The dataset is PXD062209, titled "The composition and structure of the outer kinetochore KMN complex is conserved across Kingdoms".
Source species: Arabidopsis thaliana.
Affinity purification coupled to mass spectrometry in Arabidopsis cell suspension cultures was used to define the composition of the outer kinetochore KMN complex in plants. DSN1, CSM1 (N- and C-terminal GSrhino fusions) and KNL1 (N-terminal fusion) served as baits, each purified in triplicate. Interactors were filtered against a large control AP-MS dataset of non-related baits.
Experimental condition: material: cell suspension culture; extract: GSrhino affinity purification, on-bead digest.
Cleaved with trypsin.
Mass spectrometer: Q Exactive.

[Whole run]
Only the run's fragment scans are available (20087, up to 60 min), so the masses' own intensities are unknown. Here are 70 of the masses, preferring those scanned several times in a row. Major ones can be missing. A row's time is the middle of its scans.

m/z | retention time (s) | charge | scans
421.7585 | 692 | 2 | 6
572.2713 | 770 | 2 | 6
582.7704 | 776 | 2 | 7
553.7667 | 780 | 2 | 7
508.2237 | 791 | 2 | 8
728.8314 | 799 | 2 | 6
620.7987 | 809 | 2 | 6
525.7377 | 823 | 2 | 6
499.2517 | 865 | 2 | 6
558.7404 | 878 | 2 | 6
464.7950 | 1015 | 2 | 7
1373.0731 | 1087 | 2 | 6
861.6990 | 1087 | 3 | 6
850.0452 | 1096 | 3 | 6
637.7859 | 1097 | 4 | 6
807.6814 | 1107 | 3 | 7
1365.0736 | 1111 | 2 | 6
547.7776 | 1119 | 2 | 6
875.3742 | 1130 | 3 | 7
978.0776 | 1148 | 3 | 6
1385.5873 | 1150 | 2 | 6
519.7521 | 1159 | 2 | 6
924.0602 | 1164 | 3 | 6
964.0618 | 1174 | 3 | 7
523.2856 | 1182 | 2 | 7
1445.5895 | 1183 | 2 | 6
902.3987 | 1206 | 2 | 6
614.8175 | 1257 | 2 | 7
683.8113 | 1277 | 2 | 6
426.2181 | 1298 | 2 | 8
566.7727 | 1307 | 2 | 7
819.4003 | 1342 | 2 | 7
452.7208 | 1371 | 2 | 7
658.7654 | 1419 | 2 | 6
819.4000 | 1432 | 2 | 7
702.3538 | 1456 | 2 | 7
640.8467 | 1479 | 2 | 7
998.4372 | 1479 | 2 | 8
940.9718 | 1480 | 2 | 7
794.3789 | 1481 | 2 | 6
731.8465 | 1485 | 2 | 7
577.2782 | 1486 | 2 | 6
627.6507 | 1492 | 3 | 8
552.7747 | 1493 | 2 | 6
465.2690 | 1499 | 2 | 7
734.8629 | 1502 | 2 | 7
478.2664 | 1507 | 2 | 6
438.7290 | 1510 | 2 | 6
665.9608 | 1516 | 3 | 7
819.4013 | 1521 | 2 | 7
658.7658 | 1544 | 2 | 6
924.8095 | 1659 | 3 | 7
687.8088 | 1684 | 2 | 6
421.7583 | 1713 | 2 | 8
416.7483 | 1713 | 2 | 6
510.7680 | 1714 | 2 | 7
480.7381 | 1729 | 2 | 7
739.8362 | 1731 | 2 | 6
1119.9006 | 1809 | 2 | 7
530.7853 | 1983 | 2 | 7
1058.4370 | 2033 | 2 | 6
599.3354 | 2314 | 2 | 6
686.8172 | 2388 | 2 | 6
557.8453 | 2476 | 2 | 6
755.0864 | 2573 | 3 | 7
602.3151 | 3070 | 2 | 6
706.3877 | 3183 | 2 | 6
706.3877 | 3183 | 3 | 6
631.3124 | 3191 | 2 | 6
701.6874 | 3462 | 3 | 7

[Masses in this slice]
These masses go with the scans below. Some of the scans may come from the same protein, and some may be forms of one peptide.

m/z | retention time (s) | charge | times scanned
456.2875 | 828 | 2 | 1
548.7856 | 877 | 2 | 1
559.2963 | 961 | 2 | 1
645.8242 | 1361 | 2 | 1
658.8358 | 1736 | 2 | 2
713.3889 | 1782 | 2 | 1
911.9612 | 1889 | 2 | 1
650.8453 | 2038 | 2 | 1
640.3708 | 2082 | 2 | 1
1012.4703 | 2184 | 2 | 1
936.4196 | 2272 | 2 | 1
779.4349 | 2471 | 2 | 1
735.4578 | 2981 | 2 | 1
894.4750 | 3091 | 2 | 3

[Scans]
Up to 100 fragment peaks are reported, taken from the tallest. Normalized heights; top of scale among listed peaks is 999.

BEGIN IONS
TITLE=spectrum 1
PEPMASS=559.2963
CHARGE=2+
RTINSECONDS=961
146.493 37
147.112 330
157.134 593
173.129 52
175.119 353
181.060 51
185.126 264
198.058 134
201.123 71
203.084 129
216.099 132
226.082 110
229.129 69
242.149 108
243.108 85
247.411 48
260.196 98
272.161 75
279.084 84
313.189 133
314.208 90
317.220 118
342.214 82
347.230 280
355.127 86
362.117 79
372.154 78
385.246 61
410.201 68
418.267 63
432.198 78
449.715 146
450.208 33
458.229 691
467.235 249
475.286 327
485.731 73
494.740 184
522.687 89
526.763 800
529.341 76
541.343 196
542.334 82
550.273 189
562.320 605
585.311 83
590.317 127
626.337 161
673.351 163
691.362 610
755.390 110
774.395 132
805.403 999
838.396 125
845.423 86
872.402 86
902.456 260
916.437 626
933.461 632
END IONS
Sequences that fit:
1) ALQNESGASIK | high
From: hypothetical protein (At1g51580, A0A178WDD2)
Peak labels: y1 147.112; a2 157.134; int SI-CO 173.129; b2 185.126; int SI 201.123; int SGA 216.099; int LQ 242.149; int QN 243.108; y2 260.196; int ASI 272.161; b3 313.189; y3 347.230; b4-NH3 410.201; y4 418.267; y9-H2O++ 458.229; y9++ 467.235; y5 475.286; y6 562.320; y7-H2O 673.351; y7 691.362; y8 805.403; y9-NH3 916.437; y9 933.461

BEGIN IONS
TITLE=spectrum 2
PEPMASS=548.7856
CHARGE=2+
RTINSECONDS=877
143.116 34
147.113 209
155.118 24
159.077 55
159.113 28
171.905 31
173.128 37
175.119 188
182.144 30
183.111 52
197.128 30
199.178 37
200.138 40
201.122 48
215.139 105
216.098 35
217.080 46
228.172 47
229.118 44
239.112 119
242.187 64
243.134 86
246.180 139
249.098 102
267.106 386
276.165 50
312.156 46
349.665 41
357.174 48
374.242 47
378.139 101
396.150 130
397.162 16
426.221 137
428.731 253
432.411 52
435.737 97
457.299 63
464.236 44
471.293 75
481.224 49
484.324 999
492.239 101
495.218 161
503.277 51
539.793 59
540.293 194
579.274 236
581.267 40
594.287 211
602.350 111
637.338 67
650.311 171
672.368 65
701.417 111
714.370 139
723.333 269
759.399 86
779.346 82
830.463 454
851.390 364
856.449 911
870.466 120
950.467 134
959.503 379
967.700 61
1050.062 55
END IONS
Sequences that fit:
1) HEEVVEQVK | high
From: Probable mitochondrial-processing peptidase subunit beta, mitochondrial (MPPbeta, Q42290)
Peak labels: y1 147.113; y2-H2O 228.172; a2 239.112; y2 246.180; b2-H2O 249.098; b2 267.106; int VEQ 357.174; y3 374.242; b3-H2O 378.139; b3 396.150; b4 495.218; y4 503.277; b5 594.287; y5 602.350; y6 701.417; b6 723.333; y7 830.463; b7 851.390; b8 950.467; y8 959.503

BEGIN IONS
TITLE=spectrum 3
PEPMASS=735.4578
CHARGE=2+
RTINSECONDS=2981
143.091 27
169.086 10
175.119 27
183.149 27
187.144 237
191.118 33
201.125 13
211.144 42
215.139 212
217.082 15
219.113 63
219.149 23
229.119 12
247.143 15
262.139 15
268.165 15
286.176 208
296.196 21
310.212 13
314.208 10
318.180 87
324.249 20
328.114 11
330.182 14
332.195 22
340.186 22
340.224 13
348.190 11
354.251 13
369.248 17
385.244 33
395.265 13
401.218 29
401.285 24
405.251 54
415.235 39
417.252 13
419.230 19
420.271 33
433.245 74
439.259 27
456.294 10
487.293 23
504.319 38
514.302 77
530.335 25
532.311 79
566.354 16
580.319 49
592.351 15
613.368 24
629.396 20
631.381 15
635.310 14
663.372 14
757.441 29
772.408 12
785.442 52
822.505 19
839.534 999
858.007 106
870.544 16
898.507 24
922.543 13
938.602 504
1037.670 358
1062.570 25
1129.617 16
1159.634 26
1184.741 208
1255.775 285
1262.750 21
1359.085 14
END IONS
Sequences that fit:
1) TLAFVVPLVEILR | high
From: DEAD-box ATP-dependent RNA helicase 18 (RH18, Q9FLB0)
Peak labels: y1 175.119; int PL-CO 183.149; a2 187.144; int AF-CO 191.118; int VE-CO 201.125; int PL 211.144; b2 215.139; int AF 219.113; int FV-CO 219.149; int VE 229.119; int FV 247.143; b3-H2O 268.165; b3 286.176; int VVP 296.196; int VPL 310.212; int AFV 318.180; int LAF 332.195; y3 401.285; a4 405.251; b4-H2O 415.235; int AFVV 417.252; y7++ 420.271; b4 433.245; a5 504.319; b5-H2O 514.302; y4 530.335; b5 532.311; b6-H2O 613.368; y5 629.396; b6 631.381; y7-NH3 822.505; y7 839.534; y8 938.602; y9 1037.670; y10 1184.741; y11 1255.775

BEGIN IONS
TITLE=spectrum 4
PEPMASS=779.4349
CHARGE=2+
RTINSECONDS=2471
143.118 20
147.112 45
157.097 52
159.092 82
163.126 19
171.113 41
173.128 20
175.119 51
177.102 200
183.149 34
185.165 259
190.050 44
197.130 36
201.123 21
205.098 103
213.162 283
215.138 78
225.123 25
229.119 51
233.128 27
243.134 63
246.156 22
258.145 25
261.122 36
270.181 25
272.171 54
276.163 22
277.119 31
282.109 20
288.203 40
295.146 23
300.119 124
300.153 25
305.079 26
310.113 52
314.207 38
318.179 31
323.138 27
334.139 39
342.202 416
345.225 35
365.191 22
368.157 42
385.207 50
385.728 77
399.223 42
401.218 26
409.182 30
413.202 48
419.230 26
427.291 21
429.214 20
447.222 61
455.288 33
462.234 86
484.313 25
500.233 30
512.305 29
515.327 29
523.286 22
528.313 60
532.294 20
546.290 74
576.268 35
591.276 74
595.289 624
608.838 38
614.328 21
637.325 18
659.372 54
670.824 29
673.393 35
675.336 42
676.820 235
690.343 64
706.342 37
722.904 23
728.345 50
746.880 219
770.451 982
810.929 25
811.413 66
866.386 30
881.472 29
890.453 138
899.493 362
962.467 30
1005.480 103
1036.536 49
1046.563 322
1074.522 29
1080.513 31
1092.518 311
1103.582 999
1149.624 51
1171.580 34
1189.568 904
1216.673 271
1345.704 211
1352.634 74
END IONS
Sequences that fit:
1) IVEIGFEPSAAVVAR | high
From: hypothetical protein (At1g51580, A0A178WDD2)
Peak labels: int IG-CO 143.118; int IG 171.113; y1 175.119; int GF-CO 177.102; a2 185.165; int VE-CO 201.123; int GF 205.098; b2 213.162; int EI-CO 215.138; int EI-H2O 225.123; int VE 229.119; int EI 243.134; y2 246.156; int AVV 270.181; int FE 277.119; int EIG 300.153; a3 314.207; int IGF 318.179; int GFE 334.139; b3 342.202; y3 345.225; y8++ 385.728; int VEIG 399.223; a4 427.291; int EIGF 447.222; b4 455.288; a5 484.313; b5 512.305; y5 515.327; y12++ 608.838; b6 659.372; y7 673.393; y14++ 722.904; y8 770.451; y9-H2O 881.472; y9 899.493; y10 1046.563; y11 1103.582; y12 1216.673; y13 1345.704

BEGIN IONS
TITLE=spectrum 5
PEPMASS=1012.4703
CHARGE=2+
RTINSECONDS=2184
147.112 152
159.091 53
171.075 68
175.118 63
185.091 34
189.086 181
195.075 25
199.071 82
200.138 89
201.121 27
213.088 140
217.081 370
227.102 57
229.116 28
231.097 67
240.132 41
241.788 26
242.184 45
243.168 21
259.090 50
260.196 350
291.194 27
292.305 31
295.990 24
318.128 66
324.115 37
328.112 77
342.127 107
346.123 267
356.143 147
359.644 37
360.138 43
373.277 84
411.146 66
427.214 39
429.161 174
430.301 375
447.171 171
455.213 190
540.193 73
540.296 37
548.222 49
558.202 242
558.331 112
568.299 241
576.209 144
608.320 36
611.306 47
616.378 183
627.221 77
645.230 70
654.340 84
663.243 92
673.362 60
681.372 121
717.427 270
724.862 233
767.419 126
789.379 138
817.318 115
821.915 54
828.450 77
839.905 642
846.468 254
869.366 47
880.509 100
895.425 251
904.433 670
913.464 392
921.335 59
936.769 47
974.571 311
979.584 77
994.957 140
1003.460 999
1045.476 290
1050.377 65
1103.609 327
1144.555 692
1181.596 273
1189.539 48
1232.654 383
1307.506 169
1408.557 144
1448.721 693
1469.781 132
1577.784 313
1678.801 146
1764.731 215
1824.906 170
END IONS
Sequences that fit:
1) SEETESEEEKETWGLLK | high
From: Protein transport protein SEC31 homolog B (SEC31B, Q8L611)
Peak labels: y1 147.112; immonium W 159.091; a2 189.086; b2-H2O 199.071; int ET-H2O 213.088; b2 217.081; int ET 231.097; y2-H2O 242.184; y2-NH3 243.168; int EE 259.090; y2 260.196; a3 318.128; b3-H2O 328.112; int EET-H2O 342.127; b3 346.123; int EET 360.138; y3 373.277; b4-H2O 429.161; y4 430.301; b4 447.171; b5-H2O 558.202; b5 576.209; y10-NH3++ 608.320; y5 616.378; b6-H2O 645.230; b6 663.243; y6 717.427; y12++ 724.862; y13++ 789.379; b14-H2O++ 817.318; y7-H2O 828.450; y14++ 839.905; y7 846.468; y15-H2O++ 895.425; y15++ 904.433; b8 921.335; y8 974.571; precursor-H2O++ 1003.460; b9 1050.377; y9 1103.609; y10 1232.654; b11 1307.506; b12 1408.557; y12 1448.721; y13 1577.784; y14 1678.801; b15 1764.731

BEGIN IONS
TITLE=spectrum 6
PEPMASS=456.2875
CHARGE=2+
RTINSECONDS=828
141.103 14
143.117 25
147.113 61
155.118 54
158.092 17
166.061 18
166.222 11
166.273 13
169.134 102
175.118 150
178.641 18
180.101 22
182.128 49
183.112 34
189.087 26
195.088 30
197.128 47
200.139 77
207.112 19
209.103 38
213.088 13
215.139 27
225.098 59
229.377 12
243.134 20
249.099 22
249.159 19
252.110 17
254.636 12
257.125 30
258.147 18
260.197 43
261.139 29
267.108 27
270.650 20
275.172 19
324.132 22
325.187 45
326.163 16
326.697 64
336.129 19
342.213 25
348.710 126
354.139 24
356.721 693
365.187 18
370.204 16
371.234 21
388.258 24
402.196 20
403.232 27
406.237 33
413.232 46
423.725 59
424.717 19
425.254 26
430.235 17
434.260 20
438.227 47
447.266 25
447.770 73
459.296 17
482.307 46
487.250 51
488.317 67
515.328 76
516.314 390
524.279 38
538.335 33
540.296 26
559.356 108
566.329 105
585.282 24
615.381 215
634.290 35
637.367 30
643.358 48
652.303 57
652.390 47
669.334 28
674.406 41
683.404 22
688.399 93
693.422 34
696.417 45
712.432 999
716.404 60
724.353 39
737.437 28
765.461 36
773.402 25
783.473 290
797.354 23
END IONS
Sequences that fit:
1) KAPVGAQIK | high
From: Transcription initiation factor IIE subunit beta (At4g20330, A0A178UVI2)
Peak labels: y1 147.113; int PV-CO 169.134; b2-H2O 182.128; b2-NH3 183.112; int PV 197.128; b2 200.139; int GAQ 257.125; y2 260.197; int APVG 325.187; b7++ 326.697; y7++ 356.721; y3-NH3 371.234; y3 388.258; precursor-NH3++ 447.770; y4 459.296; y5 516.314; int PVGAQI 566.329; y6 615.381; b7 652.390; y7 712.432; b8 765.461; y8 783.473

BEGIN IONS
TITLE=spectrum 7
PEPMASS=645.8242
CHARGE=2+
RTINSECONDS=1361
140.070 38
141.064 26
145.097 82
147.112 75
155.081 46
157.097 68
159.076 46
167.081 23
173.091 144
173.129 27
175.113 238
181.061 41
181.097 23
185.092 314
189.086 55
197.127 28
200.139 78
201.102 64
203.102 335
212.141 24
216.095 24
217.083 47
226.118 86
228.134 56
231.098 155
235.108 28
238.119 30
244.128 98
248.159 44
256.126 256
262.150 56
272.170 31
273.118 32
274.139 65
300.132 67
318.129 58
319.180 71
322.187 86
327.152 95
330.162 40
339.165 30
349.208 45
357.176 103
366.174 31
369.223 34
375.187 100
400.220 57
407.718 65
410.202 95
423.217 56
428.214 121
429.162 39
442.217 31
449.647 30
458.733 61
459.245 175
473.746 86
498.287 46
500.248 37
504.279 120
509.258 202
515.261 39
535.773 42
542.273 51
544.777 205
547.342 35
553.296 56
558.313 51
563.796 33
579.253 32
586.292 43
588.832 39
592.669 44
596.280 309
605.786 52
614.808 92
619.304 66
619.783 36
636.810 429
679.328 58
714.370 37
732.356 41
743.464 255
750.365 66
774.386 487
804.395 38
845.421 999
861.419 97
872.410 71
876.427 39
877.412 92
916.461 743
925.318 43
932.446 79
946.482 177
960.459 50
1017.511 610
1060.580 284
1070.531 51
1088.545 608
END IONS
Sequences that fit:
1) TTATAAESVHFR | high
From: hypothetical protein (At1g51580, A0A178WDD2)
Peak labels: int TA-CO 145.097; int TA-H2O 155.081; int TA 173.091; b2-H2O 185.092; int ES-CO 189.086; b2 203.102; int ES 217.083; int ATA-H2O 226.118; int ATA 244.128; b3-H2O 256.126; b3 274.139; y2 322.187; b4-H2O 357.176; b4 375.187; y7++ 423.217; b5-H2O 428.214; y3-NH3 442.217; y8++ 458.733; y3 459.245; y9-H2O++ 500.248; y9++ 509.258; y10-H2O++ 535.773; y10++ 544.777; y4 558.313; y11-H2O++ 586.292; y6 774.386; y7 845.421; y8 916.461; y9 1017.511; y10-H2O 1070.531; y10 1088.545

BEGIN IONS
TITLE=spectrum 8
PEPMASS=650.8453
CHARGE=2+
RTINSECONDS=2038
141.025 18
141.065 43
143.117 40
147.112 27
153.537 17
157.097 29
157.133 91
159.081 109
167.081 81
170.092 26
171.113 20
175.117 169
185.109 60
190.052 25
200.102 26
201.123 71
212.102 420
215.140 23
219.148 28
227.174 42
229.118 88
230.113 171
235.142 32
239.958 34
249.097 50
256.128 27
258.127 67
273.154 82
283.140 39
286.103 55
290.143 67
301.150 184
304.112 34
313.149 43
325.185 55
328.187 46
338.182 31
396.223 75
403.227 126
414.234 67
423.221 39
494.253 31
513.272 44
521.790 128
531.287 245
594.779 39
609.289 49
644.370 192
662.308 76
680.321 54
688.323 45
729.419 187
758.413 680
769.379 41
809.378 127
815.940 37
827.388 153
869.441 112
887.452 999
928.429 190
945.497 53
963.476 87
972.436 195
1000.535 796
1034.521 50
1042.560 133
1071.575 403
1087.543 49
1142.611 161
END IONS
Sequences that fit:
1) ASAALENLQLDR | high
From: Protein TONNEAU 1a (TON1A, Q9FQ25)
Peak labels: b2-H2O 141.065; y1 175.117; int LD-CO 201.123; b3-H2O 212.102; int LD 229.118; b3 230.113; a4 273.154; b4-H2O 283.140; y2 290.143; b4 301.150; b5-H2O 396.223; y3 403.227; b5 414.234; y4-H2O 513.272; y4 531.287; y5 644.370; y6 758.413; y7-H2O 869.441; y7 887.452; y8 1000.535; y9 1071.575; y10 1142.611
Further peaks fit a co-eluting peptide: SSEATFADAFEK, charge 2, m/z 651.80; its peaks: y1 147.112; b3 304.112; y3 423.221; y5 609.289; y6 680.321; y7 827.388

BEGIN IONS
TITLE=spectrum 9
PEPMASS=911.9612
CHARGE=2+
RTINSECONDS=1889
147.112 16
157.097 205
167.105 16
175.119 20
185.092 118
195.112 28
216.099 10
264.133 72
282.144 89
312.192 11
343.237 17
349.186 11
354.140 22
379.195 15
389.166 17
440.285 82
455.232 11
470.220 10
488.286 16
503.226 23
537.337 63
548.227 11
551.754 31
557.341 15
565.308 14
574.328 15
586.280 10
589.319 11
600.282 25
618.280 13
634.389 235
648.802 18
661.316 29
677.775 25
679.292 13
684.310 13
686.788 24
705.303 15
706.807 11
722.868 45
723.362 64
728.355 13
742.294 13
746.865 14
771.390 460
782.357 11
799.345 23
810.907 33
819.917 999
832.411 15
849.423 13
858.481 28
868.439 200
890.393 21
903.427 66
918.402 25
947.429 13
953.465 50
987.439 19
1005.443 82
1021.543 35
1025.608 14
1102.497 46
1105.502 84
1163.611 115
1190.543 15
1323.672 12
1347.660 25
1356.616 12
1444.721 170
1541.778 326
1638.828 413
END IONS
Sequences that fit:
1) SPPPPYYYHSPPPPVK | high
From: Proline-rich extensin-like family protein (EXT21, Q9ZW80)
Peak labels: y1 147.112; a2 157.097; b2 185.092; int PP 195.112; b3-H2O 264.133; b3 282.144; y3 343.237; b4 379.195; y4 440.285; int PPPPV 488.286; y5 537.337; b9++ 551.754; y6 634.389; y12++ 722.868; y13++ 771.390; y14-H2O++ 810.907; y14++ 819.917; y8 858.481; y15++ 868.439; b8-H2O 947.429; y9 1021.543; b9 1102.497; y11 1347.660; y12 1444.721; y13 1541.778; y14 1638.828

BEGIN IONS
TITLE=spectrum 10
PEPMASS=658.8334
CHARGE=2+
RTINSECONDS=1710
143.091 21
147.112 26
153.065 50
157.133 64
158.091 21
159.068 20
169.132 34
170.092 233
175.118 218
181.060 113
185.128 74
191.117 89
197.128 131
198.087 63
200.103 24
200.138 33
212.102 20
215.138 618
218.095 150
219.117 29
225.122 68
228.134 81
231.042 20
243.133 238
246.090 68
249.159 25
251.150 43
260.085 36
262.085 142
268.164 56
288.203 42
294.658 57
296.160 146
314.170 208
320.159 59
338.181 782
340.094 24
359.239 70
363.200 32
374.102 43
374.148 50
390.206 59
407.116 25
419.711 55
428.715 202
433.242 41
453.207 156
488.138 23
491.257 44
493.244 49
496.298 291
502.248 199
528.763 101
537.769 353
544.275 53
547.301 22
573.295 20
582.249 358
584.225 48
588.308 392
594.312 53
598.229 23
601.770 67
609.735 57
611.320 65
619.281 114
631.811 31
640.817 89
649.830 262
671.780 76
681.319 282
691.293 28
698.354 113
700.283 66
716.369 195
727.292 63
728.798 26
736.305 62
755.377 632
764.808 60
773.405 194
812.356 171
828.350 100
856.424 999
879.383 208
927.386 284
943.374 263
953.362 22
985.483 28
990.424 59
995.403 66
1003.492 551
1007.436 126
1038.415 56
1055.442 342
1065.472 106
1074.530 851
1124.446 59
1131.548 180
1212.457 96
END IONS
Sequences that fit:
1) EIAFTGSDHAIR | high
From: Pentatricopeptide repeat-containing protein At4g01990, mitochondrial (At4g01990, Q93WC5)
Peak labels: int IA-CO 157.133; y1-NH3 158.091; y1 175.118; int IA 185.128; a2 215.138; b2-H2O 225.122; b2 243.133; int GSD 260.085; y2 288.203; b3-H2O 296.160; b3 314.170; int AFT 320.159; y3 359.239; y8-H2O++ 419.711; y8++ 428.715; int IAFT 433.242; y9-H2O++ 493.244; y4 496.298; y9++ 502.248; y10-H2O++ 528.763; y10++ 537.769; b5-H2O 544.275; y11++ 594.312; y5 611.320; precursor-H2O++ 649.830; y6 698.354; y7 755.377; y8 856.424; y9-H2O 985.483; y9 1003.492; y10 1074.530
Further peaks fit a co-eluting peptide: NM[Oxidation]QDMVEDYR, charge 2, m/z 658.77; its peaks: b2 262.085; y2 338.181; y3 453.207; y4 582.249; y5 681.319; y6 812.356; y7 927.386; y8 1055.442

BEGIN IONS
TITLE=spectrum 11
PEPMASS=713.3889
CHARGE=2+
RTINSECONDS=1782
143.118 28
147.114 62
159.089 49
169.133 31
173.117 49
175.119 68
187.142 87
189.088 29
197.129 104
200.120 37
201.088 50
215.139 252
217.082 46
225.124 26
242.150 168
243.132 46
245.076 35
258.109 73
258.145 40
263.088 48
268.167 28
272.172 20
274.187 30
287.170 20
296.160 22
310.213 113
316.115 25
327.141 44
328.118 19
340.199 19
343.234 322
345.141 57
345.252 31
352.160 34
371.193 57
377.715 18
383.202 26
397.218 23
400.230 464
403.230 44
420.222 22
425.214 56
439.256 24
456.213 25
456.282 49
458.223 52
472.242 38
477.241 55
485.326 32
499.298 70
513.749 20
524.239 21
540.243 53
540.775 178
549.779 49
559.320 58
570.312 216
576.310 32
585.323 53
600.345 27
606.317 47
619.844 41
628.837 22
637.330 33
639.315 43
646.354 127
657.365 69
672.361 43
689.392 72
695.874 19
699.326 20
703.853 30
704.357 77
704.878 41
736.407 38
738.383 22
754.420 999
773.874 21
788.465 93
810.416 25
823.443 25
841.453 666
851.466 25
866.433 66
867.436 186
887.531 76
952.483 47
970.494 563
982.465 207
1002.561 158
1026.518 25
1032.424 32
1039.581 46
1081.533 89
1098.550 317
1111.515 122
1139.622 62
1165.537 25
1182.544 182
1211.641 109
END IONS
Sequences that fit:
1) LTIQESPGTVPAGR | high
From: DNA replication licensing factor MCM2 (MCM2, Q9LPD9)
Peak labels: y1 175.119; a2 187.142; b2-H2O 197.129; b2 215.139; int ES 217.082; int IQ 242.150; int QE 258.109; int GTV 258.145; int VPA 268.167; b3-H2O 310.213; int QES 345.141; int IQE 371.193; y8++ 377.715; y4-NH3 383.202; y4 400.230; b4-NH3 439.256; b4 456.282; int IQES 458.223; int TIQE 472.242; y10-NH3++ 477.241; y5 499.298; y11-H2O++ 540.775; y11++ 549.779; b5 585.323; y6 600.345; y12++ 606.317; y7 657.365; b6 672.361; precursor-NH3++ 704.878; y8-H2O 736.407; y8 754.420; y9-H2O 823.443; y9 841.453; y10-H2O 952.483; y10 970.494; y11-NH3 1081.533; y11 1098.550; y12 1211.641
Further peaks fit a co-eluting peptide: STVHDVVLVGGSTR, charge 2, m/z 713.89; its peaks: b2 189.088; y4 420.222; b4 425.214; b5 540.243; y6 576.310; y7 689.392; y8 788.465; b8 851.466; y9 887.531; y10 1002.561; y11 1139.622

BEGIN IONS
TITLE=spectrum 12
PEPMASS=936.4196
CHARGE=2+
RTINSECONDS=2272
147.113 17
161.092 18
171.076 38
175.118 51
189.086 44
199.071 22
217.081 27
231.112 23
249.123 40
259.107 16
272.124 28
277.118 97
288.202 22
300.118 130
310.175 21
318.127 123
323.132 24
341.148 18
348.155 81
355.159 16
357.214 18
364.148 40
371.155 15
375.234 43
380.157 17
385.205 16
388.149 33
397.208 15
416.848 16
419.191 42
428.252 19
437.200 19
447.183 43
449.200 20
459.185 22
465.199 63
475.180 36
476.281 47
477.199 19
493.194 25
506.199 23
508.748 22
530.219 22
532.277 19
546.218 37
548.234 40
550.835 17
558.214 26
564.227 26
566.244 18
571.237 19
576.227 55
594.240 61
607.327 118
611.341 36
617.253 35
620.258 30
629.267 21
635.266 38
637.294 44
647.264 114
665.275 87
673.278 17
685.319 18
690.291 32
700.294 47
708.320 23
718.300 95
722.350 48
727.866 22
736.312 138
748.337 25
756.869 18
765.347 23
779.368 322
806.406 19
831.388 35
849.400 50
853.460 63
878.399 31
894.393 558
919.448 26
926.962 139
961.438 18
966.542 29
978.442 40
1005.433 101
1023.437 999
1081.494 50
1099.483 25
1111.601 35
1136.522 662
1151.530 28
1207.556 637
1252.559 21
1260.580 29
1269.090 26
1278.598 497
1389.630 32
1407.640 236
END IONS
Sequences that fit:
1) TSEFEAAIEN[Deamidated]GDMTSLR | high
From: Protein transport protein SEC31 homolog B (SEC31B, Q8L611)
Peak labels: a2 161.092; b2-H2O 171.076; y1 175.118; b2 189.086; int SE-H2O 199.071; int SE 217.081; int EF-CO 249.123; int EF-H2O 259.107; int EAA 272.124; int EF 277.118; y2 288.202; b3-H2O 300.118; b3 318.127; int FEA 348.155; int SEF 364.148; y3 375.234; int EAAI 385.205; int FEAA 419.191; a4 437.200; b4-H2O 447.183; b4 465.199; y4 476.281; int EFEA 477.199; int SEFE 493.194; a5 566.244; b5-H2O 576.227; b5 594.240; y5 607.327; b6-H2O 647.264; b6 665.275; a7 708.320; b7-H2O 718.300; y6 722.350; b7 736.312; y7 779.368; b8-H2O 831.388; b8 849.400; y8 894.393; b9 978.442; y9-H2O 1005.433; y9 1023.437; y10 1136.522; y11 1207.556; y12-H2O 1260.580; y12 1278.598; y13-H2O 1389.630; y13 1407.640

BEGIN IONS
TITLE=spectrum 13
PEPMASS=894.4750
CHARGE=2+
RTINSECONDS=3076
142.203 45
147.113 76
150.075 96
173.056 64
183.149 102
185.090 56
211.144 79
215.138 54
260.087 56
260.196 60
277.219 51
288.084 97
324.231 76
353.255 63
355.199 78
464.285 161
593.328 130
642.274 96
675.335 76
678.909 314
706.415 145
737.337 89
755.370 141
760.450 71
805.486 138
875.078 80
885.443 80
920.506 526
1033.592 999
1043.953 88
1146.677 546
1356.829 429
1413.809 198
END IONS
Sequences that fit:
1) N[Deamidated]GDSGPLLLDVLEGFLK | high
From: Protein TONNEAU 1a (TON1A, Q9FQ25)
Peak labels: y1 147.113; b2 173.056; int PL-CO 183.149; int PL 211.144; a3 260.087; y2 260.196; b3 288.084; int PLL 324.231; int SGPL 355.199; y4 464.285; y5 593.328; b7 642.274; y12++ 678.909; y6 706.415; b8-H2O 737.337; b8 755.370; y7 805.486; y8 920.506; y9 1033.592; y10 1146.677; y12 1356.829; y13 1413.809

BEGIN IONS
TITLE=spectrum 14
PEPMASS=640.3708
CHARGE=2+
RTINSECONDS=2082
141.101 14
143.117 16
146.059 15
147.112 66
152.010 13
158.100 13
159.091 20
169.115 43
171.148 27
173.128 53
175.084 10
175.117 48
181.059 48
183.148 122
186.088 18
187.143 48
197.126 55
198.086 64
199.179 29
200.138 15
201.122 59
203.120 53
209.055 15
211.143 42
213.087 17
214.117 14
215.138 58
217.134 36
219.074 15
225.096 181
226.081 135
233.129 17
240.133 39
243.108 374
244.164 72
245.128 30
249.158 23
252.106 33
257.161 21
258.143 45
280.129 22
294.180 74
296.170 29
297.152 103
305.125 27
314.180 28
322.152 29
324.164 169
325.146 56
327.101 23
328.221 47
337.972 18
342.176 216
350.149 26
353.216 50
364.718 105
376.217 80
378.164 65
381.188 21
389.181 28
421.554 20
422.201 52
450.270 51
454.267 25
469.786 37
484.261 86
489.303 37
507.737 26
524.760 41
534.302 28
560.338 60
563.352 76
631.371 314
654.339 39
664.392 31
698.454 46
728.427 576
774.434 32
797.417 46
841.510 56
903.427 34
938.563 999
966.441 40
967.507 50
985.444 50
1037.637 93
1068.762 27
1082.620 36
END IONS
Sequences that fit:
1) QNVPLPAAITQK | high
From: Transcription initiation factor IIE subunit beta (At4g20330, A0A178UVI2)
Peak labels: y1 147.112; int PL-CO 183.148; int IT-CO 187.143; int VP 197.126; int PL 211.143; int NV 214.117; int IT 215.138; b2-H2O 225.096; b2-NH3 226.081; int PAA 240.133; b2 243.108; y2-H2O 257.161; y2-NH3 258.143; a3 314.180; b3-H2O 324.164; b3-NH3 325.146; b3 342.176; int LPAA 353.216; y7++ 364.718; y3 376.217; b4-NH3 422.201; int PLPAA 450.270; int PAAIT 454.267; y9++ 469.786; y4 489.303; b5-H2O 534.302; y5 560.338; int PLPAAI 563.352; y6 631.371; y7 728.427; y8 841.510; y9 938.563; y10 1037.637

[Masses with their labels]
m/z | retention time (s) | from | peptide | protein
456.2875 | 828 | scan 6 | KAPVGAQIK | Transcription initiation factor IIE subunit beta (A0A178UVI2)
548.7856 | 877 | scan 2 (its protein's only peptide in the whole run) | HEEVVEQVK | MPPbeta (rests on one peptide)
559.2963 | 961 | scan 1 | ALQNESGASIK | hypothetical protein (A0A178WDD2)
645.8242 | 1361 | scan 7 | TTATAAESVHFR | hypothetical protein (A0A178WDD2)
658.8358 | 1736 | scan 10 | EIAFTGSDHAIR | At4g01990
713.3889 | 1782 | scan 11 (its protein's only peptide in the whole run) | LTIQESPGTVPAGR | MCM2 (rests on one peptide)
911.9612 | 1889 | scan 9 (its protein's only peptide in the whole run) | SPPPPYYYHSPPPPVK | EXT21 (rests on one peptide)
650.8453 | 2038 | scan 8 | ASAALENLQLDR | TON1A
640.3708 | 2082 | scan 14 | QNVPLPAAITQK | Transcription initiation factor IIE subunit beta (A0A178UVI2)
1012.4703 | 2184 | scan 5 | SEETESEEEKETWGLLK | SEC31B
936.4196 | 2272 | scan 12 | TSEFEAAIEN[Deamidated]GDMTSLR | SEC31B
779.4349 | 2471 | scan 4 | IVEIGFEPSAAVVAR | hypothetical protein (A0A178WDD2)
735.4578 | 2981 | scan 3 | TLAFVVPLVEILR | RH18
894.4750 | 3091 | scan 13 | N[Deamidated]GDSGPLLLDVLEGFLK | TON1A

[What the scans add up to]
- Scans 1, 4 and 7: 3 peptides of hypothetical protein (At1g51580, A0A178WDD2). These scans cover residues 11-22, 300-310 and 349-363 of its 621 residues.
- Scans 5 and 12: 2 peptides of Protein transport protein SEC31 homolog B (SEC31B, Q8L611). These scans cover residues 408-424 and 431-447 of its 1104 residues.
- Scans 6 and 14: 2 peptides of Transcription initiation factor IIE subunit beta (At4g20330, A0A178UVI2). These scans cover residues 36-47 and 71-79 of its 286 residues.
- Scans 8 and 13: 2 peptides of Protein TONNEAU 1a (TON1A, Q9FQ25). These scans cover residues 126-142 and 226-237 of its 260 residues.